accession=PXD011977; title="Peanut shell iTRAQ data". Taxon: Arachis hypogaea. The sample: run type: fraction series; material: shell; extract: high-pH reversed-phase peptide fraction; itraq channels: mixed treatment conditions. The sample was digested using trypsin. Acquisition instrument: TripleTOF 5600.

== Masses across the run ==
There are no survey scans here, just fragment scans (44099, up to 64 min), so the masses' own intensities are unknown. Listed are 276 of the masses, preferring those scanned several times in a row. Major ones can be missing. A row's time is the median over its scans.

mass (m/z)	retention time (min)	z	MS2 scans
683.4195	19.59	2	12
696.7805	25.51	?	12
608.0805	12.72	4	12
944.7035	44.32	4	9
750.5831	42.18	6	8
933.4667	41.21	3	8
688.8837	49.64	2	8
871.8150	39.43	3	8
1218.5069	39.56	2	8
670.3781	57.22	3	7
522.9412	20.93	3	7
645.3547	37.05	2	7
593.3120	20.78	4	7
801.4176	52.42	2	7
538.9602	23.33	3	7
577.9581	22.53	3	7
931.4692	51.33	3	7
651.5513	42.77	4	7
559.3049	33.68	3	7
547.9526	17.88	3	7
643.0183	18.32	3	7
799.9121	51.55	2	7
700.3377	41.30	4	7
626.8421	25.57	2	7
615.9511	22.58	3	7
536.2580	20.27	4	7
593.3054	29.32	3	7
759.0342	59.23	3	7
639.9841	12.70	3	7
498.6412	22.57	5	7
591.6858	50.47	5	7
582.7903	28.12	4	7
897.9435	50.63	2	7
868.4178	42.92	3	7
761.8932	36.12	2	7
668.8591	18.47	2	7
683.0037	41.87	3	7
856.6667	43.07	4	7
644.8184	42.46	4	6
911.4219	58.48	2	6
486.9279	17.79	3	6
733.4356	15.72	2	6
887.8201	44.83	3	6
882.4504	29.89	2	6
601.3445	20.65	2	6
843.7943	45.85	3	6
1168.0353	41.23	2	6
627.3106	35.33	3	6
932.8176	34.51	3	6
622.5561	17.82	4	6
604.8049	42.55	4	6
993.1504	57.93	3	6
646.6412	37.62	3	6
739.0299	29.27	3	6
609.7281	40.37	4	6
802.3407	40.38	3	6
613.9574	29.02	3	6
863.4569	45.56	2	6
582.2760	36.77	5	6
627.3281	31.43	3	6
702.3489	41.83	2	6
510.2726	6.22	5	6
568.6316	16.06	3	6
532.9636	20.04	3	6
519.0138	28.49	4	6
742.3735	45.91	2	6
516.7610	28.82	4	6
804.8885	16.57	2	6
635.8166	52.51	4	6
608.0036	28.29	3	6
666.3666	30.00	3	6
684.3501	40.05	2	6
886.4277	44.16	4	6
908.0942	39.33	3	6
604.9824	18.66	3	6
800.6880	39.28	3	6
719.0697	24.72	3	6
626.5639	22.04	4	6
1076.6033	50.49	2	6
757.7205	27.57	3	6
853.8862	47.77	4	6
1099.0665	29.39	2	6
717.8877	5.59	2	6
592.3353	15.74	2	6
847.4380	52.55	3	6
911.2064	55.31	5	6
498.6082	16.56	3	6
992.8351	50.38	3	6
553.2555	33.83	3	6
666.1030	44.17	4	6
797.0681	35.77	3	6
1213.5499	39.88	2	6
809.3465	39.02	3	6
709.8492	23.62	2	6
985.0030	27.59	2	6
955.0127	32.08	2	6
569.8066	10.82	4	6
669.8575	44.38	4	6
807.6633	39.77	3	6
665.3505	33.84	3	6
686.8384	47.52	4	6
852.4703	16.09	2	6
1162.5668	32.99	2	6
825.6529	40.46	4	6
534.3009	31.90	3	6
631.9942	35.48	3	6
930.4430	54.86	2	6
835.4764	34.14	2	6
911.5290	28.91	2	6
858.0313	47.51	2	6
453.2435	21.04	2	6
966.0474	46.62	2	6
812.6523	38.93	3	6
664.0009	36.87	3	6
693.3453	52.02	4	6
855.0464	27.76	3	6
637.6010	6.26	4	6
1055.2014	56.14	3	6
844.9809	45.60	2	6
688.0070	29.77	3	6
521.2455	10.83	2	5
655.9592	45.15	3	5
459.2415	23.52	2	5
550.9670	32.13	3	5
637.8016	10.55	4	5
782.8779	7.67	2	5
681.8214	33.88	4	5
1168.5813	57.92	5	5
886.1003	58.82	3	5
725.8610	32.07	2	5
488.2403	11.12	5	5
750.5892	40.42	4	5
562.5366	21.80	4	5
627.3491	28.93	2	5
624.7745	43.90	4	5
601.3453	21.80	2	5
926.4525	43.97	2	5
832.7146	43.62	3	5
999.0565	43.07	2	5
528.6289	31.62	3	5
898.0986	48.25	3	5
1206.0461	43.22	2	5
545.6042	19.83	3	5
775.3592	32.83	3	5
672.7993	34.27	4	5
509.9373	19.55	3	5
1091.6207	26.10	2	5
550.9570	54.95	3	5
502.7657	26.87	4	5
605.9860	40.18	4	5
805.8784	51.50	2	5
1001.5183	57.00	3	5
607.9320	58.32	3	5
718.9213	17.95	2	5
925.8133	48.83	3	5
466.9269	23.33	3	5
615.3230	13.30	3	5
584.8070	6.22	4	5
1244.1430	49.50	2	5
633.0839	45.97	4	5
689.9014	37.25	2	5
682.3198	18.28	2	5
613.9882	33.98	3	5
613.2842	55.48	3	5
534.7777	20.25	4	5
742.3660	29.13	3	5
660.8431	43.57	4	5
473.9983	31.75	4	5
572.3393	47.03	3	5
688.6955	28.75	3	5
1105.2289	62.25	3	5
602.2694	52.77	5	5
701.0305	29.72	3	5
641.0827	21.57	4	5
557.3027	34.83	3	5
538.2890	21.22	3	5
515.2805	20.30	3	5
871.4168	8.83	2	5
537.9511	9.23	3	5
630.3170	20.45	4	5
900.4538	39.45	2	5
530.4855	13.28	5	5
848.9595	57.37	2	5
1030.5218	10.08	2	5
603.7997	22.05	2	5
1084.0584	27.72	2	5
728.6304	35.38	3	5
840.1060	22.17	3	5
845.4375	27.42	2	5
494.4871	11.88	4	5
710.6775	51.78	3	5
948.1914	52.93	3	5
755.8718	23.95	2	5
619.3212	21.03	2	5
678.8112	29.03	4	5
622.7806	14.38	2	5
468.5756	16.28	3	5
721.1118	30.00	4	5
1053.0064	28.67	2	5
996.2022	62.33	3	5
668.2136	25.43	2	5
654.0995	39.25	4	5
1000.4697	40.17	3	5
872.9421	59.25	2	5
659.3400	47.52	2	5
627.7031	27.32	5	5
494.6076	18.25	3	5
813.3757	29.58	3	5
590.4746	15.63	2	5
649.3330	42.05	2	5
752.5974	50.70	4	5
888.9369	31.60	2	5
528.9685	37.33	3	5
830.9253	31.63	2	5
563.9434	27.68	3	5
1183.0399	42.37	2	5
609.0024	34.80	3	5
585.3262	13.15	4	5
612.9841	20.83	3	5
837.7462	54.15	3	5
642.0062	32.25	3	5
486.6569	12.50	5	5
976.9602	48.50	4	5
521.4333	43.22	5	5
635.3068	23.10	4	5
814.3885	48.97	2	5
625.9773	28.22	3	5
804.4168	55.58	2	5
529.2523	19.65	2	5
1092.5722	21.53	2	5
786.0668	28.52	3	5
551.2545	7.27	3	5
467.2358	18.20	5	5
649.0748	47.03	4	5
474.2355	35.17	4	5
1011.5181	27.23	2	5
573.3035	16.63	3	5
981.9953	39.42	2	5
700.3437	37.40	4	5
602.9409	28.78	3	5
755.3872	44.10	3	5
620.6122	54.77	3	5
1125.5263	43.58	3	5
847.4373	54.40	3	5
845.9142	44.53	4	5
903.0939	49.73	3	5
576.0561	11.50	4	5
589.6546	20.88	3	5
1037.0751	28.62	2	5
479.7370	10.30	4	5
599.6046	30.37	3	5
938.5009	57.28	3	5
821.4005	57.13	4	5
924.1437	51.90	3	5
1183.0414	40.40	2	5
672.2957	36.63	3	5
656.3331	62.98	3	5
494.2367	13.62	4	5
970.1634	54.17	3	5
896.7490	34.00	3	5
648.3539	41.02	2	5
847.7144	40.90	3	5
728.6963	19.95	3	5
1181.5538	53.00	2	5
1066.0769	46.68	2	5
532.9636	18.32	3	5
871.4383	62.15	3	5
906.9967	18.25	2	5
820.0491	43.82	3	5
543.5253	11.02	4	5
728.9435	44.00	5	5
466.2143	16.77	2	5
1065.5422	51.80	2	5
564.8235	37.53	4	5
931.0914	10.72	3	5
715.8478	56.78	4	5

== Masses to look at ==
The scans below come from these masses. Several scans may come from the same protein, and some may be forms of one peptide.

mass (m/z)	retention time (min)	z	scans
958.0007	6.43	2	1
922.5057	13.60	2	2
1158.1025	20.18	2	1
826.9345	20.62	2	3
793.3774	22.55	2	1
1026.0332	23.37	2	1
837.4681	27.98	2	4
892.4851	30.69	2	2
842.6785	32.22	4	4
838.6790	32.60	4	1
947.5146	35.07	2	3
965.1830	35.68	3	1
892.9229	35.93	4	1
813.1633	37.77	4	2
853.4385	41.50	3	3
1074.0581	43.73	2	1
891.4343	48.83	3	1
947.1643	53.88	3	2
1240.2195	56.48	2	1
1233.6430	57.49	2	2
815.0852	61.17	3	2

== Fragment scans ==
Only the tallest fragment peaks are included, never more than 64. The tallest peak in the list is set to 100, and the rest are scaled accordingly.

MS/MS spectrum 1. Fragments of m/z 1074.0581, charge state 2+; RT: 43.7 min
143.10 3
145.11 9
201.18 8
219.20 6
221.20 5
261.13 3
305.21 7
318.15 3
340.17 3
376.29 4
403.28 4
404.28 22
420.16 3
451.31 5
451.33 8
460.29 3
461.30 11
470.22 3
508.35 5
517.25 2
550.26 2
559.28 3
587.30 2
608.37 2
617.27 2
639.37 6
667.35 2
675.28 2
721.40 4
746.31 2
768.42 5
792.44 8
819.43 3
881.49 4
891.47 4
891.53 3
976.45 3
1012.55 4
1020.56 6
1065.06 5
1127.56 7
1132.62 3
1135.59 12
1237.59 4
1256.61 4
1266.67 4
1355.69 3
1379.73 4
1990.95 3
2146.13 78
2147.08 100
Proposed peptides:
1) (+304.21)-VGPYAVEDMIEMGK(+304.21) 99%
Source protein: Porphobilinogen deaminase, chloroplastic (Ahy_B05g078829, A0A444Z848)
Marked peaks:
- 404.28: b1
- 461.30: b2
- 508.35: y2
- 639.37: y3
- 768.42: y4
- 792.44: b5
- 881.49: y5
- 891.53: b6
- 1012.55: y6
- 1020.56: b7
- 1065.06: parent-H2O++
- 1127.56: y7
- 1135.59: b8
- 1256.61: y8
- 1355.69: y9
- 1379.73: b10

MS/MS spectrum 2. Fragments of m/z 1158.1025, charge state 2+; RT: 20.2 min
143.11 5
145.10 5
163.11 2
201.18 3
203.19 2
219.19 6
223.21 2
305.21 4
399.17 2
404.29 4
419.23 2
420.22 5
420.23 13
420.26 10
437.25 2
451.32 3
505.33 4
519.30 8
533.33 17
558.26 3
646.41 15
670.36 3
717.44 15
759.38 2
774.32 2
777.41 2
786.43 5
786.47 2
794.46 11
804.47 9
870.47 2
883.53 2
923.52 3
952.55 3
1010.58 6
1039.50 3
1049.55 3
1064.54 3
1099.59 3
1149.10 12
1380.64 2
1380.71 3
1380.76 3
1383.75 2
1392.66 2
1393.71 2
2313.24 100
Proposed peptides:
1) (+304.21)-DLLASMQNQSESQQK(+304.21) 99%
Source protein: 26S proteasome non-ATPase regulatory subunit 4 homolog (Ahy_A01g003961, A0A445EUE2)
Marked peaks:
- 451.32: y1
- 505.33: a2
- 533.33: b2
- 646.41: b3
- 717.44: b4
- 786.47: b5-H2O
- 794.46: y4
- 804.47: b5
- 923.52: y5
- 1149.10: parent-H2O++
- 1380.71: y9

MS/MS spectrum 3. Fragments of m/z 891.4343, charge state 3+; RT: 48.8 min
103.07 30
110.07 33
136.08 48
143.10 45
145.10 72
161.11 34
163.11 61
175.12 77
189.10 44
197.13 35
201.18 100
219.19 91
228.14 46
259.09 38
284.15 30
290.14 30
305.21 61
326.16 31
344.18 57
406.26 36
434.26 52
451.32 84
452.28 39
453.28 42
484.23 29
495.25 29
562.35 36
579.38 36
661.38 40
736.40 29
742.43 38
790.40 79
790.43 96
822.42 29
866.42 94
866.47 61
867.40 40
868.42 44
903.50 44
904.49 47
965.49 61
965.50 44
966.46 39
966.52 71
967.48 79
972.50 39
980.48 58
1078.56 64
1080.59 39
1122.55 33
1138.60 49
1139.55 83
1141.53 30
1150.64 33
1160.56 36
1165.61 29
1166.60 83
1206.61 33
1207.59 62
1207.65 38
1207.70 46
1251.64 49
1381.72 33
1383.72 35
Proposed peptides:
1) (+304.21)-ENLEIFDFSLTSDDYQK(+304.21) 99%
Source protein: NADP-dependent oxidoreductase domain-containing protein (Ahy_A03g012075, A0A445DSH0)
Marked peaks:
- 305.21: whole tag
- 406.26: a1
- 434.26: b1
- 451.32: y1
- 562.35: y2-NH3
- 579.38: y2
- 661.38: b3
- 742.43: y3
- 790.43: b4
- 903.50: b5
- 972.50: y5
- 1160.56: y7
- 1165.61: b7
- 1381.72: b9-H2O

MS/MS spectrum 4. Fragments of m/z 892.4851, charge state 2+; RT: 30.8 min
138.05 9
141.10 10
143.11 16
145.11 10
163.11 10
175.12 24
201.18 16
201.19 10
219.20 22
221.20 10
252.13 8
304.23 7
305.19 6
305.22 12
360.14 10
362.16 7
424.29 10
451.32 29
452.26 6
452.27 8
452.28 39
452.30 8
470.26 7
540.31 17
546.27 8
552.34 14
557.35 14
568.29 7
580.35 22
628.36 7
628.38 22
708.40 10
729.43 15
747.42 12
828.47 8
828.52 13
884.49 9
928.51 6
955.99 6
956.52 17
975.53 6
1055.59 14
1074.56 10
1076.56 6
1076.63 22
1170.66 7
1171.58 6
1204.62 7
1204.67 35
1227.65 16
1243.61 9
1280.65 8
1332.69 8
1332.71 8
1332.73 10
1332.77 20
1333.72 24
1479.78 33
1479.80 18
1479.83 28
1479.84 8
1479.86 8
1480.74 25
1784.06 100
Proposed peptides:
1) (+304.21)-FQQTFVTAPATLR 99%
Source protein: Peroxidase (Ahy_B01g055054, A0A445AUY4)
Marked peaks:
- 175.12: y1
- 424.29: a1
- 452.28: b1
- 540.31: y5-NH3
- 552.34: a2
- 628.38: y6
- 708.40: b3
- 729.43: y7
- 956.52: b5
- 1055.59: b6
- 1076.63: y10
- 1204.67: y11
- 1332.73: y12
- 1479.78: b11-NH3

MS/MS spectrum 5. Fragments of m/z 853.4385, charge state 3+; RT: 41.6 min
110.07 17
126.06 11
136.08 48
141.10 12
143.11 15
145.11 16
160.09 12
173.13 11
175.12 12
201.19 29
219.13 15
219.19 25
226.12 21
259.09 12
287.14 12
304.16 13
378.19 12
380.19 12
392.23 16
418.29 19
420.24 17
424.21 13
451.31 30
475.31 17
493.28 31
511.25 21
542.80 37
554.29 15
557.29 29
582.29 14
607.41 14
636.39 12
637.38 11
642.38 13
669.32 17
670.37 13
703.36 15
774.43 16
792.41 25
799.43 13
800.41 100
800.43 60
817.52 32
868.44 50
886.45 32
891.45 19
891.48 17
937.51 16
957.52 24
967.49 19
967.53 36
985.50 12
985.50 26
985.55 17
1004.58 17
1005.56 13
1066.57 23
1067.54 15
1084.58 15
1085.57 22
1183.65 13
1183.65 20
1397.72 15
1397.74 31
Proposed peptides:
1) (+304.21)-DHIESVVVVDYVVPPTQSASL 99%
Source protein: Stress-response A/B barrel domain-containing protein (Ahy_A01g001696, A0A445EPH2)
Marked peaks:
- 136.08: immonium Y
- 219.13: y2
- 420.24: b1
- 493.28: b6++
- 511.25: internal PPTQS
- 542.80: b7++
- 557.29: b2
- 642.38: a3
- 670.37: b3
- 703.36: y7
- 799.43: b4
- 800.41: y8
- 868.44: b5-H2O
- 886.45: b5
- 957.52: a6
- 967.53: b6-H2O
- 985.50: b6
- 1066.57: b7-H2O
- 1084.58: b7
- 1183.65: b8
- 1397.74: b10

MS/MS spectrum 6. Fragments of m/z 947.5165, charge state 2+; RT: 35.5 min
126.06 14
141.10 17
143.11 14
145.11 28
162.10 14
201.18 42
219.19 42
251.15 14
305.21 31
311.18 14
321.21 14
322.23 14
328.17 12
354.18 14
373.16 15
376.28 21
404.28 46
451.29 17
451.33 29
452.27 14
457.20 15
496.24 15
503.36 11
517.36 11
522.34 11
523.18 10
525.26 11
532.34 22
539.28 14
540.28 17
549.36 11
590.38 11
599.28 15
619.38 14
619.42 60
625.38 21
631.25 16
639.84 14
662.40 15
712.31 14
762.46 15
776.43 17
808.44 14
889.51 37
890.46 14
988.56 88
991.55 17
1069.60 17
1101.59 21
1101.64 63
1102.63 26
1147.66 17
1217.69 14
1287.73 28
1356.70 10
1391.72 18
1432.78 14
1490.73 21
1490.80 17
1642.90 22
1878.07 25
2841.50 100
Proposed peptides:
1) (+304.21)-VVSSMFNTVSSK(+304.21) 90%
Source protein: UDP-glucose 6-dehydrogenase (Ahy_A04g017558, A0A445DBF2)
Marked peaks:
- 305.21: whole tag
- 376.28: a1
- 404.28: b1
- 590.38: b3
- 625.38: y3
- 808.44: b5
- 1069.60: y7-NH3
- 1356.70: b10
- 1391.72: y10
- 1490.80: y11

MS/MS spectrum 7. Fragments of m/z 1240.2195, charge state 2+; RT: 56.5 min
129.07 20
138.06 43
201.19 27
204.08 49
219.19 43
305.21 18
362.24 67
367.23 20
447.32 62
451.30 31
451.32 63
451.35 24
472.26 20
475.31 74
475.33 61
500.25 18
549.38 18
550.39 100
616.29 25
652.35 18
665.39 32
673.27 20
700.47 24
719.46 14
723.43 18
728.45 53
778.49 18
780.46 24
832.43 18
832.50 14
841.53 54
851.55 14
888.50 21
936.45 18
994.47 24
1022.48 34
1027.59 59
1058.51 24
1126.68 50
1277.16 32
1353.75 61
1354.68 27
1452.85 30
Proposed peptides:
1) (+304.21)-GLPGVLWVLPDSYIDVK(+304.21) 99%
Source protein: MORF/ORRM1/DAG-like MORF domain-containing protein (Ahy_B10g100889, A0A444WXV8)
Marked peaks:
- 305.21: whole tag
- 362.24: b1
- 447.32: a2
- 451.32: y1
- 475.31: b2
- 550.39: y2
- 700.47: a5
- 728.45: b5
- 778.49: y4
- 841.53: b6
- 1126.68: b8
- 1353.75: y9
- 1452.85: y10

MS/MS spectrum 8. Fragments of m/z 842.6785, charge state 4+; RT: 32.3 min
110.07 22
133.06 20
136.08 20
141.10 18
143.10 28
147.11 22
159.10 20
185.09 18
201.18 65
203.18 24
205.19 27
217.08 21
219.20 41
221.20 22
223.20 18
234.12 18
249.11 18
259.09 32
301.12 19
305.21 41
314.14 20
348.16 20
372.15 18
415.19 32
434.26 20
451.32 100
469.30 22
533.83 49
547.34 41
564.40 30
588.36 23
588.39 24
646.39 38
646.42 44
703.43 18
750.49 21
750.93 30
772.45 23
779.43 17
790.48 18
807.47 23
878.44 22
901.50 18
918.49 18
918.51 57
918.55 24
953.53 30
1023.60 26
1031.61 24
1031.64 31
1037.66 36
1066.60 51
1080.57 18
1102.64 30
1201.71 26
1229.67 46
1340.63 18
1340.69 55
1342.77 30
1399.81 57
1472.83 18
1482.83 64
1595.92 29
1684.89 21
Proposed peptides:
1) (+304.21)-K(+304.21)AEEYLGTLPSETPYSEFEHK(+304.21) 99%
Source protein: Sucrose synthase (Ahy_B04g068888, A0A444ZAX5)
Marked peaks:
- 110.07: immonium H
- 136.08: immonium Y
- 348.16: internal PYS
- 451.32: y1
- 469.30: b3++
- 533.83: b4++
- 588.39: y2
- 750.93: b8++
- 807.47: b9++
- 1080.57: y6
- 1340.69: y8
- 1342.77: b6
- 1399.81: b7
- 1482.83: b8-H2O
- 1595.92: b9-H2O

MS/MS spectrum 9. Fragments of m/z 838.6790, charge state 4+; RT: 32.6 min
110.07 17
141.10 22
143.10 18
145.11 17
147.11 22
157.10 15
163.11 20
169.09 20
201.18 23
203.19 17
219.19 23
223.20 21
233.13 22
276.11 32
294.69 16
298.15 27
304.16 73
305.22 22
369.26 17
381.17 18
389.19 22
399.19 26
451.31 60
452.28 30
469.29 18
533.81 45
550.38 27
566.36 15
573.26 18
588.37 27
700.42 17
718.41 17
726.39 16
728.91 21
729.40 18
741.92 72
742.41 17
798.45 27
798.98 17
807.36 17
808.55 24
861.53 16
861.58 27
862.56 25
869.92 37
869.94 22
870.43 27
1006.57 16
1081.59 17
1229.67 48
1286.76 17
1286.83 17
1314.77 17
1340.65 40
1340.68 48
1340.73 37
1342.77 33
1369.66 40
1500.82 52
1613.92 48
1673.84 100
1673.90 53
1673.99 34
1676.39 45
Proposed peptides:
1) (+304.21)-K(+304.21)AEEYLGTLPAETPYSEFEHK(+304.21) 90%
Source protein: a variant or close relative of Sucrose synthase (Ahy_B04g068888, A0A444ZAX5)
Marked peaks:
- 110.07: immonium H
- 294.69: y2++
- 369.26: b1++
- 399.19: internal PAET
- 451.31: y1
- 469.29: b3++
- 533.81: b4++
- 588.37: y2
- 700.42: b7++
- 741.92: b8-H2O++
- 742.41: b8-NH3++
- 798.45: b9-H2O++
- 808.55: b2
- 869.94: y12++
- 1006.57: b13++
- 1229.67: b5
- 1340.68: y8
- 1342.77: b6
- 1500.82: b8
- 1613.92: b9
- 1676.39: parent++

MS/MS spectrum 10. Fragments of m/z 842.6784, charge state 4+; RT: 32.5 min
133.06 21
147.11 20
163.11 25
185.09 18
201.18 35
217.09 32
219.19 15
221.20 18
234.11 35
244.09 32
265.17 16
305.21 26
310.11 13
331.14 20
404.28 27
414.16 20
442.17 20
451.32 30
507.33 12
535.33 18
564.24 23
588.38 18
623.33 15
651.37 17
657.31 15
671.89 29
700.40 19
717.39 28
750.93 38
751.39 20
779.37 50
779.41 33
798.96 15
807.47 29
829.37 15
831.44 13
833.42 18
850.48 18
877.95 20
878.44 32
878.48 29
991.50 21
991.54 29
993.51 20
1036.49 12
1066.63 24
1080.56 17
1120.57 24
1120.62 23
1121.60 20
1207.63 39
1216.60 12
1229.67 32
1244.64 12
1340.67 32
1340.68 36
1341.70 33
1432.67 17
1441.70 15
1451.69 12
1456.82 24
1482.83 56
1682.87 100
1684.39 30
Same precursor as scan 8 and at about the same time. The peaks in common include scan 8's b8++, b9++, y1, y2, y6 and y8.
Proposed peptides:
1) (+304.21)-K(+304.21)AEEYLGTLPSETPYSEFEHK(+304.21) 99%
Source protein: Sucrose synthase (Ahy_B04g068888, A0A444ZAX5)
Marked peaks:
- 305.21: whole tag
- 451.32: y1
- 588.38: y2
- 671.89: b6++
- 700.40: b7++
- 750.93: b8++
- 798.96: b9-NH3++
- 807.47: b9++
- 877.95: y12++
- 1066.63: b4
- 1080.56: y6
- 1229.67: b5
- 1340.68: y8
- 1441.70: y9
- 1482.83: b8-H2O
- 1684.39: parent++

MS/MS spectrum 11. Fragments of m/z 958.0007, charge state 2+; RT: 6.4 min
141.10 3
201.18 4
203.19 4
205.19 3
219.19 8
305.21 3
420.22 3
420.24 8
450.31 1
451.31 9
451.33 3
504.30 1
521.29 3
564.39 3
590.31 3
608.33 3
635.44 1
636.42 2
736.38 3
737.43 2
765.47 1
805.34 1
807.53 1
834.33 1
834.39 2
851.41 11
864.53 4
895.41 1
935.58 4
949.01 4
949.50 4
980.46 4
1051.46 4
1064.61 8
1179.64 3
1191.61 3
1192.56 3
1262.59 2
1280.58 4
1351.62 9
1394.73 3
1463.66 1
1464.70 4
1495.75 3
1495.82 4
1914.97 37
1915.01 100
Proposed peptides:
1) (+304.21)-DTSQDEAGTAAIK(+304.21) 99%
Source protein: HP domain-containing protein (Ahy_A03g015563, A0A445E0T2)
Marked peaks:
- 420.24: b1
- 451.31: y1
- 521.29: b2
- 564.39: y2
- 590.31: b3-H2O
- 608.33: b3
- 635.44: y3
- 736.38: b4
- 807.53: y5
- 834.39: b5-NH3
- 851.41: b5
- 864.53: y6
- 935.58: y7
- 949.01: parent-H2O++
- 949.50: parent-NH3++
- 980.46: b6
- 1064.61: y8
- 1179.64: y9
- 1262.59: b10-H2O
- 1280.58: b10
- 1351.62: b11
- 1394.73: y11
- 1464.70: b12
- 1495.82: y12
- 1915.01: parent

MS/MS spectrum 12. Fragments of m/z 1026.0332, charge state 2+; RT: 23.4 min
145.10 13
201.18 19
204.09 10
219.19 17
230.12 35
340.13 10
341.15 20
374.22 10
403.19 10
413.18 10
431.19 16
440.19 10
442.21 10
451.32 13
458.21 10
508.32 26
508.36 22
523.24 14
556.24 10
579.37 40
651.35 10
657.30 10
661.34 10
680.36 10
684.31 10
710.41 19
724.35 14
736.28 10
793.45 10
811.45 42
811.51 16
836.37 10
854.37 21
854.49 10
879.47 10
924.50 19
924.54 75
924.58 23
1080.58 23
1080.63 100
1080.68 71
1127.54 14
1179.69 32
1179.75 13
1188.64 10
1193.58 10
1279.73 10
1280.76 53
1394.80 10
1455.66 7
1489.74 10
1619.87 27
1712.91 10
Proposed peptides:
1) TQSNPENTVGVLTMAGK(+304.21) 99%
Source protein: 26S proteasome non-ATPase regulatory subunit 4 homolog (Ahy_A01g003961, A0A445EUE2)
Marked peaks:
- 230.12: b2
- 403.19: a4
- 413.18: b4-H2O
- 431.19: b4
- 451.32: y1
- 579.37: y3
- 710.41: y4
- 793.45: y5-H2O
- 854.37: b8-H2O
- 924.54: y6
- 1080.63: y8
- 1127.54: b11
- 1179.69: y9
- 1280.76: y10
- 1394.80: y11
- 1455.66: b14-NH3

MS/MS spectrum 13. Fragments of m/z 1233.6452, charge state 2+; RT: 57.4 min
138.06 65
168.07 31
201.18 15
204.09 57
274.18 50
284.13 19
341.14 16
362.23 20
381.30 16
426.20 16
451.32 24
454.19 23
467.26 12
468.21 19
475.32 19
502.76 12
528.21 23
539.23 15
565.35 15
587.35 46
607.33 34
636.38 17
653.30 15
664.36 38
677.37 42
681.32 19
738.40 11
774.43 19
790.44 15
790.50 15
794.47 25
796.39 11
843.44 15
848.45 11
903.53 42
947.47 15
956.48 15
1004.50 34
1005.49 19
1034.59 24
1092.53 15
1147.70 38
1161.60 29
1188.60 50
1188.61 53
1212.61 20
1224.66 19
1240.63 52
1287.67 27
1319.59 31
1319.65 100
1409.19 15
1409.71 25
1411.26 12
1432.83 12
Proposed peptides:
1) (+304.21)-GISDIIMIPGMVNVDFADVR 90%
Source protein: a variant or close relative of Uncharacterized protein (Ahy_A06g028190, A0A445CQH5)
Marked peaks:
- 274.18: y2
- 362.23: b1
- 475.32: b2
- 677.37: b4
- 903.53: b6
- 1034.59: b7
- 1224.66: parent-H2O++
- 1319.65: y12

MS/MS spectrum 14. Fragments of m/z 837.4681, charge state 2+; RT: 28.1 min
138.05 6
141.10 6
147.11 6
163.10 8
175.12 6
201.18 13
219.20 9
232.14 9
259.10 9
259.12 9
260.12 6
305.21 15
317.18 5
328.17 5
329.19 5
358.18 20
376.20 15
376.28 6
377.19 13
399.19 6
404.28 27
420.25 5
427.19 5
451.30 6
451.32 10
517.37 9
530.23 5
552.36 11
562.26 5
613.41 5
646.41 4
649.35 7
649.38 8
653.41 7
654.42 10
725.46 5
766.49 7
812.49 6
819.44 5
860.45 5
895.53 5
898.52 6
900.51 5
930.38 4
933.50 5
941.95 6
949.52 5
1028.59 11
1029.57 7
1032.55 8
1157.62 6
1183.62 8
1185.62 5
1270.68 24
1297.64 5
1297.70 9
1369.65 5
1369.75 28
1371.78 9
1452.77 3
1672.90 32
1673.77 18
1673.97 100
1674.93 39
Proposed peptides:
1) (+304.21)-VLEESSPVLVAAR 99%
Source protein: Plant UBX domain-containing protein (Ahy_B09g097346, A0A444XPI5)
Marked peaks:
- 175.12: y1
- 305.21: whole tag
- 376.28: a1
- 404.28: b1
- 517.37: b2
- 646.41: b3
- 725.46: y7
- 812.49: y8
- 949.52: b6
- 1028.59: y10
- 1157.62: y11
- 1270.68: y12
- 1673.97: parent

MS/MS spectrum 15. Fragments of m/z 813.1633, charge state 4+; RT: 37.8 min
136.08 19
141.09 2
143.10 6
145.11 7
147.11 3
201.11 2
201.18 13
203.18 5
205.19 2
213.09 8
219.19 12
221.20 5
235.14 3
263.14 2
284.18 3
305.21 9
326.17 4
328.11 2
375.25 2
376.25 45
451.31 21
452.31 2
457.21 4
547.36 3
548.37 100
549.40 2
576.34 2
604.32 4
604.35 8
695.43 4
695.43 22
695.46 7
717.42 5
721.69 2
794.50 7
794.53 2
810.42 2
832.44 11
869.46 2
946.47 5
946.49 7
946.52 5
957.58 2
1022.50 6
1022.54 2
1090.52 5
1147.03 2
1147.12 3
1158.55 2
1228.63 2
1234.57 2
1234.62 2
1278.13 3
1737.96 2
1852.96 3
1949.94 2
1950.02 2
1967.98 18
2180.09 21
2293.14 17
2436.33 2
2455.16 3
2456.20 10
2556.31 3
Proposed peptides:
1) (+304.21)-APMIDNPDFK(+304.21)DDPDLYVFPK(+304.21) 99%
Source protein: Calreticulin (Ahy_A09g044816, A0A445BKU9)
Marked peaks:
- 136.08: immonium Y
- 213.09: internal PD
- 235.14: internal YV-CO
- 263.14: internal YV
- 305.21: whole tag
- 326.17: internal PDL
- 328.11: internal DDP
- 376.25: b1
- 451.31: y1
- 457.21: internal PMID
- 548.37: y2
- 576.34: a3
- 604.35: b3
- 695.43: y3
- 717.42: b4
- 794.50: y4
- 832.44: b5
- 869.46: b10++
- 946.49: b6
- 957.58: y5
- 1022.50: internal PDFK(+304.21)DD
- 1090.52: b14++
- 1158.55: b8
- 1228.63: b16++
- 1278.13: b17++
- 1737.96: b10
- 1852.96: b11
- 1950.02: b12-H2O
- 1967.98: b12
- 2180.09: b14
- 2293.14: b15
- 2456.20: b16

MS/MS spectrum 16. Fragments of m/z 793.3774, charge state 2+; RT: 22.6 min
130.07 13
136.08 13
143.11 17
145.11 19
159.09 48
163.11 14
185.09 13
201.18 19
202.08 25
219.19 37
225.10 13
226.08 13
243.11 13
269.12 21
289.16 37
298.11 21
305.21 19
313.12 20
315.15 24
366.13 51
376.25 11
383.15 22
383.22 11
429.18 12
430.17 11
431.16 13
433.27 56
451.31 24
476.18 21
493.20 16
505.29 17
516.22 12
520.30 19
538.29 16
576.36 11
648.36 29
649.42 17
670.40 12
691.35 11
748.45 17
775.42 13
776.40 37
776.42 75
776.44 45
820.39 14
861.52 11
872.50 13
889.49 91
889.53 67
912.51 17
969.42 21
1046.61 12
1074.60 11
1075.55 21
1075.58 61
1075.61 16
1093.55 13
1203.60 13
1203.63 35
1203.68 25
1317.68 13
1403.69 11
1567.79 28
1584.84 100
Proposed peptides:
1) (+304.21)-QSQQLWQNSY 99%
Source protein: GBF-interacting protein 1 N-terminal domain-containing protein (Ahy_B04g069756, A0A444ZDI8)
Marked peaks:
- 159.09: immonium W
- 269.12: y2
- 366.13: y3-NH3
- 383.15: y3
- 429.18: internal WQN
- 433.27: b1
- 493.20: y4-H2O
- 516.22: internal WQNS
- 520.30: b2
- 648.36: b3
- 776.42: b4
- 889.49: b5
- 1075.58: b6
- 1203.63: b7
- 1317.68: b8

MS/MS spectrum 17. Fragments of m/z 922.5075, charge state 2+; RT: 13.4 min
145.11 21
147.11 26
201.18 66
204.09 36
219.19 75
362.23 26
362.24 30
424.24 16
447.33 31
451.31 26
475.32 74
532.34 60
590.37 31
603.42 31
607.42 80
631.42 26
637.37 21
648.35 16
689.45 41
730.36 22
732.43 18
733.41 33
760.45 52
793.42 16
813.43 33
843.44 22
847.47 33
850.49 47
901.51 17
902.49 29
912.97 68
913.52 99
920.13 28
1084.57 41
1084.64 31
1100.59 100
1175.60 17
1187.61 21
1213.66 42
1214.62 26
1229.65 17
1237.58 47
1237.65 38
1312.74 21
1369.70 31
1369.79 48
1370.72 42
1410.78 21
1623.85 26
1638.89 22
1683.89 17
Proposed peptides:
1) (+304.21)-GLGVESFGADRK(+304.21) 99%
Source protein: Pyruvate dehydrogenase E1 component subunit alpha (Ahy_B05g078082, A0A444Z6A6)
Marked peaks:
- 447.33: a2
- 451.31: y1
- 475.32: b2
- 532.34: b3
- 607.42: y2
- 648.35: y9-NH3++
- 733.41: y11-NH3++
- 760.45: b5
- 847.47: b6
- 850.49: y5
- 913.52: parent-H2O++
- 1213.66: y8
- 1237.65: b10
- 1312.74: y9

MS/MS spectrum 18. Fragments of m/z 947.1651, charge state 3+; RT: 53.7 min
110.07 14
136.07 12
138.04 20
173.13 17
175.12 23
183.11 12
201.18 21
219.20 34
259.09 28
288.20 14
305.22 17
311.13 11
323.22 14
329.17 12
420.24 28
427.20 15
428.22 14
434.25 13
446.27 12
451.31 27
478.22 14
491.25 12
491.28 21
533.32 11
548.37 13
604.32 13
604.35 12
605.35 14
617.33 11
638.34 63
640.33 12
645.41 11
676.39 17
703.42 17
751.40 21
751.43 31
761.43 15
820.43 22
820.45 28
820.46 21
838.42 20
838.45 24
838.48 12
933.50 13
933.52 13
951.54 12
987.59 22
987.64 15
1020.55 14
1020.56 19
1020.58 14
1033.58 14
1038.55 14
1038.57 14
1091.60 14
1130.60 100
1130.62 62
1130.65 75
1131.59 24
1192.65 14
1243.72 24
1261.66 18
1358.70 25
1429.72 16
Proposed peptides:
1) (+304.21)-DAFISLSATSLADLPSGSVVGTASLR 99%
Source protein: Porphobilinogen deaminase, chloroplastic (Ahy_B05g078829, A0A444Z848)
Marked peaks:
- 288.20: y2
- 420.24: b1
- 446.27: y4
- 491.28: b2
- 638.34: b3
- 703.42: y7
- 751.43: b4
- 820.45: b5-H2O
- 838.45: b5
- 933.52: b6-H2O
- 951.54: b6
- 1020.56: b7-H2O
- 1033.58: y11
- 1038.57: b7
- 1091.60: b8-H2O
- 1130.62: y12
- 1192.65: b9-H2O
- 1243.72: y13
- 1358.70: y14

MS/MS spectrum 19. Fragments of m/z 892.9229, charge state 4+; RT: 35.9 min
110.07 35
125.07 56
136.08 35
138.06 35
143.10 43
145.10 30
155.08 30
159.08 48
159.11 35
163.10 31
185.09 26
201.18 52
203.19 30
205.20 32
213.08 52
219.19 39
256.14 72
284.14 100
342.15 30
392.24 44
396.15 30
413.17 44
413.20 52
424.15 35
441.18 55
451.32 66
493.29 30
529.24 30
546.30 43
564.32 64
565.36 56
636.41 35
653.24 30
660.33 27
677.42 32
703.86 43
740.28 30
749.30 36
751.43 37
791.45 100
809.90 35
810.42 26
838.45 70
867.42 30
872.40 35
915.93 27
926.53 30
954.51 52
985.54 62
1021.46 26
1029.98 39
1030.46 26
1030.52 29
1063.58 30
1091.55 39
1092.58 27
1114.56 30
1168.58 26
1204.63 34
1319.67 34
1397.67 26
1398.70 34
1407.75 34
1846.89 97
Proposed peptides:
1) (+304.21)-STALNYHIDSPDNNPDLPWEFSDANK(+304.21) 99%
Source protein: Large ribosomal subunit protein uL30 N-terminal eukaryotes domain-containing protein (Ahy_A08g038701, A0A445BU40)
Marked peaks:
- 110.07: immonium H
- 136.08: immonium Y
- 185.09: internal SP
- 256.14: internal PW-CO
- 284.14: internal PW
- 392.24: b1
- 451.32: y1
- 493.29: b2
- 546.30: b7++
- 564.32: b3
- 565.36: y2
- 636.41: y3
- 653.24: internal PDNNPD
- 660.33: b9++
- 677.42: b4
- 703.86: b10++
- 751.43: y4
- 791.45: b5
- 809.90: b12++
- 838.45: y5
- 872.40: y20+++
- 954.51: b6
- 985.54: y6
- 1021.46: b16-NH3++
- 1029.98: b16++
- 1063.58: a7
- 1091.55: b7
- 1114.56: y7
- 1204.63: b8
- 1319.67: b9
- 1397.67: y9
- 1846.89: b14

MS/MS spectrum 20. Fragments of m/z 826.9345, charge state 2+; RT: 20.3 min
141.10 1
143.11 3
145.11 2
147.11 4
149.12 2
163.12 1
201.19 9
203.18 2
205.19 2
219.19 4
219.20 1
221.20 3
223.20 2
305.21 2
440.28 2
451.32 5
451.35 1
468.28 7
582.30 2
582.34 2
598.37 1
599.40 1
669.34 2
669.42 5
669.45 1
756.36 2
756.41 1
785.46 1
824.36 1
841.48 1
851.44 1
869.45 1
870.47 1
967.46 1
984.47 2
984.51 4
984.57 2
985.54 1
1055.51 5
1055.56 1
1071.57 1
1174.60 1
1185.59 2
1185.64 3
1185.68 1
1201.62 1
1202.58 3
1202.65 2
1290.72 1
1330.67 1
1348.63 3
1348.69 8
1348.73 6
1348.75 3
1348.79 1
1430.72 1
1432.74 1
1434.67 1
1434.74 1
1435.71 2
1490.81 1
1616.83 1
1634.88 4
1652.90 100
Proposed peptides:
1) (+304.21)-YNSSLDAFK(+304.21) 90%
Source protein: a variant or close relative of ADP,ATP carrier protein (Ahy_A08g040348, A0A445BYZ0)
Marked peaks:
- 440.28: a1
- 451.32: y1
- 468.28: b1
- 669.42: y3
- 851.44: b5-H2O
- 869.45: b5
- 967.46: b6-NH3
- 984.51: b6
- 984.57: y6
- 1174.60: a8
- 1185.59: b8-NH3
- 1185.64: y8
- 1202.58: b8
- 1652.90: parent

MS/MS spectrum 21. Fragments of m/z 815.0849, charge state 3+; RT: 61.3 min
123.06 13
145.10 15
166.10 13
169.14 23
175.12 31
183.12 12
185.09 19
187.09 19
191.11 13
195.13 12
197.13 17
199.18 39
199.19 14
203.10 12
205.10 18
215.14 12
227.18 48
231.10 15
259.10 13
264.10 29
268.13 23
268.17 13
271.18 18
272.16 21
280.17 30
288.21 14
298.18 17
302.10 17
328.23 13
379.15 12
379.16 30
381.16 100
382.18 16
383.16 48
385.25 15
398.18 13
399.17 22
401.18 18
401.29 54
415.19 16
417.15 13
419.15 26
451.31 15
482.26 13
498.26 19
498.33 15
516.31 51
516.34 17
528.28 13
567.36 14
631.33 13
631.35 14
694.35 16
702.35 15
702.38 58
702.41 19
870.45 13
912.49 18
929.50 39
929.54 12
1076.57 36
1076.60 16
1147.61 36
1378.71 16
Proposed peptides:
1) LLTAVSPSTPVTEAFNLADDILR 99%
Source protein: Uncharacterized protein (Ahy_A06g028190, A0A445CQH5)
Marked peaks:
- 175.12: y1
- 199.18: a2
- 227.18: b2
- 271.18: y2-NH3
- 272.16: internal TAV
- 280.17: internal TPV-H2O
- 288.21: y2
- 298.18: internal TPV
- 302.10: internal ADD
- 328.23: b3
- 401.29: y3
- 482.26: internal PSTPV
- 498.33: b5
- 516.31: y4
- 567.36: b6-H2O
- 631.33: y5
- 702.38: y6
- 912.49: y8-NH3
- 929.50: y8
- 1076.57: y9
- 1147.61: y10

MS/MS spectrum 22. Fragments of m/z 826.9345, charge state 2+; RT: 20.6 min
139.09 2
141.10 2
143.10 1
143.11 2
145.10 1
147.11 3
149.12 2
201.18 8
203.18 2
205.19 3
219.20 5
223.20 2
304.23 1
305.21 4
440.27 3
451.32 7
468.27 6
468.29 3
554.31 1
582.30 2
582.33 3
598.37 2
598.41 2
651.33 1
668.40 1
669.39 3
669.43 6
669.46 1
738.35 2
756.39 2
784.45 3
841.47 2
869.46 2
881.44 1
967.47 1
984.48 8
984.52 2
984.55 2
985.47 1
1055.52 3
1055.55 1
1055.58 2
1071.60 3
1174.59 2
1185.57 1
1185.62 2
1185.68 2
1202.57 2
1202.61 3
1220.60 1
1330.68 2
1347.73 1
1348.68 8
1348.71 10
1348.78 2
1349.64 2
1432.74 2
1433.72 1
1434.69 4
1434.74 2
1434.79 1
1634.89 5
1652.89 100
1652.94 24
The same precursor as scan 20 and at about the same time. Shared peaks include scan 20's b1, b5, y1, y3 and y6.
Proposed peptides:
1) (+304.21)-YNSSLDAFK(+304.21) 99%
Source protein: a variant or close relative of ADP,ATP carrier protein (Ahy_A08g040348, A0A445BYZ0)
Marked peaks:
- 305.21: whole tag
- 440.27: a1
- 451.32: y1
- 468.27: b1
- 582.33: b2
- 651.33: b3-H2O
- 669.43: y3
- 756.39: b4
- 784.45: y4
- 841.47: a5
- 869.46: b5
- 967.47: b6-NH3
- 984.48: b6
- 984.55: y6
- 1055.52: b7
- 1071.60: y7
- 1185.57: b8-NH3
- 1202.61: b8
- 1652.89: parent

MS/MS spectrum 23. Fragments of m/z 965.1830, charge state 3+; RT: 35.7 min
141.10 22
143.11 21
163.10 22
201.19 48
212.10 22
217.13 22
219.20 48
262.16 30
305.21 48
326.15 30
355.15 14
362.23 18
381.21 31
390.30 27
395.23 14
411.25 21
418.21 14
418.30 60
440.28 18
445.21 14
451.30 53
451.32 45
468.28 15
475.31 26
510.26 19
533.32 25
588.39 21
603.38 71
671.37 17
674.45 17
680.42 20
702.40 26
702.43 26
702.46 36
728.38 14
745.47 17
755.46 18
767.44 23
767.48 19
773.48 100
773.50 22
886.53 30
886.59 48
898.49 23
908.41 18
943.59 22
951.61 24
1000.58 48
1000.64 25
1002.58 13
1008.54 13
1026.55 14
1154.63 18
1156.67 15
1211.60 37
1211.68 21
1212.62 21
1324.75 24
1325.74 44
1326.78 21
Proposed peptides:
1) (+304.21)-IGQVAIGGPGGNPFLGQQMSTQK(+304.21) 99%
Source protein: Uncharacterized protein (Ahy_B06g079784, A0A444YG83)
Marked peaks:
- 212.10: internal GGP
- 305.21: whole tag
- 326.15: internal PGGN
- 390.30: a1
- 418.30: b1
- 451.32: y1
- 475.31: b2
- 603.38: b3
- 674.45: a4
- 680.42: y3
- 702.46: b4
- 755.46: b5-H2O
- 773.48: b5
- 898.49: y5
- 943.59: b7
- 1000.58: b8
- 1008.54: y6-H2O
- 1026.55: y6
- 1154.63: y7
- 1211.68: b11
- 1325.74: b12

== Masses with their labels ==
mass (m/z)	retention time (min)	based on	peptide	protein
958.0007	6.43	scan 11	(+304.21)-DTSQDEAGTAAIK(+304.21)	HP domain-containing protein (A0A445E0T2)
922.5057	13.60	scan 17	(+304.21)-GLGVESFGADRK(+304.21)	Pyruvate dehydrogenase E1 component subunit alpha (A0A444Z6A6)
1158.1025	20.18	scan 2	(+304.21)-DLLASMQNQSESQQK(+304.21)	26S proteasome non-ATPase regulatory subunit 4 homolog (A0A445EUE2)
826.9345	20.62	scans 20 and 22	(+304.21)-YNSSLDAFK(+304.21)	a variant or close relative of ADP,ATP carrier protein (A0A445BYZ0)
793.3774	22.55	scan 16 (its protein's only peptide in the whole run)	(+304.21)-QSQQLWQNSY	GBF-interacting protein 1 N-terminal domain-containing protein (A0A444ZDI8) (rests on one peptide)
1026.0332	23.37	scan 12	TQSNPENTVGVLTMAGK(+304.21)	26S proteasome non-ATPase regulatory subunit 4 homolog (A0A445EUE2)
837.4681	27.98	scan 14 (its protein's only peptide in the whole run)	(+304.21)-VLEESSPVLVAAR	Plant UBX domain-containing protein (A0A444XPI5) (rests on one peptide)
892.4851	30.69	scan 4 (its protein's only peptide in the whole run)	(+304.21)-FQQTFVTAPATLR	Peroxidase (A0A445AUY4) (rests on one peptide)
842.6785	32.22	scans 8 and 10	(+304.21)-K(+304.21)AEEYLGTLPSETPYSEFEHK(+304.21)	Sucrose synthase (A0A444ZAX5)
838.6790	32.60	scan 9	(+304.21)-K(+304.21)AEEYLGTLPAETPYSEFEHK(+304.21)	a variant or close relative of Sucrose synthase (A0A444ZAX5)
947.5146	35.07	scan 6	(+304.21)-VVSSMFNTVSSK(+304.21)	UDP-glucose 6-dehydrogenase (A0A445DBF2)
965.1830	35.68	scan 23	(+304.21)-IGQVAIGGPGGNPFLGQQMSTQK(+304.21)	Uncharacterized protein (A0A444YG83)
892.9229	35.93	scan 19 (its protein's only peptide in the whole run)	(+304.21)-STALNYHIDSPDNNPDLPWEFSDANK(+304.21)	Large ribosomal subunit protein uL30 N-terminal eukaryotes domain-containing protein (A0A445BU40) (rests on one peptide)
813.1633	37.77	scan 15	(+304.21)-APMIDNPDFK(+304.21)DDPDLYVFPK(+304.21)	Calreticulin (A0A445BKU9)
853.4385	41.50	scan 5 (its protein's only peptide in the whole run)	(+304.21)-DHIESVVVVDYVVPPTQSASL	Stress-response A/B barrel domain-containing protein (A0A445EPH2) (rests on one peptide)
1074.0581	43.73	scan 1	(+304.21)-VGPYAVEDMIEMGK(+304.21)	Porphobilinogen deaminase, chloroplastic (A0A444Z848)
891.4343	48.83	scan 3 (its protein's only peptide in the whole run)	(+304.21)-ENLEIFDFSLTSDDYQK(+304.21)	NADP-dependent oxidoreductase domain-containing protein (A0A445DSH0) (rests on one peptide)
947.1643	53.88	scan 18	(+304.21)-DAFISLSATSLADLPSGSVVGTASLR	Porphobilinogen deaminase, chloroplastic (A0A444Z848)
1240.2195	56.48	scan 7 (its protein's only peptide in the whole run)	(+304.21)-GLPGVLWVLPDSYIDVK(+304.21)	MORF/ORRM1/DAG-like MORF domain-containing protein (A0A444WXV8) (rests on one peptide)
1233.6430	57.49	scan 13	(+304.21)-GISDIIMIPGMVNVDFADVR	a variant or close relative of Uncharacterized protein (A0A445CQH5)
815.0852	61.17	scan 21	LLTAVSPSTPVTEAFNLADDILR	Uncharacterized protein (A0A445CQH5)

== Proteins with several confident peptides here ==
- Scans 1 and 18: 2 peptides of Porphobilinogen deaminase, chloroplastic (Ahy_B05g078829, A0A444Z848). These scans cover residues 178-203 and 351-364 of its 381 residues.
- Scans 2 and 12: 2 peptides of 26S proteasome non-ATPase regulatory subunit 4 homolog (Ahy_A01g003961, A0A445EUE2). These scans cover residues 41-57 and 379-393 of its 406 residues.
- Scans 8, 9 and 10: 2 peptides of Sucrose synthase (Ahy_B04g068888, A0A444ZAX5) or of its close relatives.
- Scans 13 and 21: 2 peptides of Uncharacterized protein (Ahy_A06g028190, A0A445CQH5) or of its close relatives.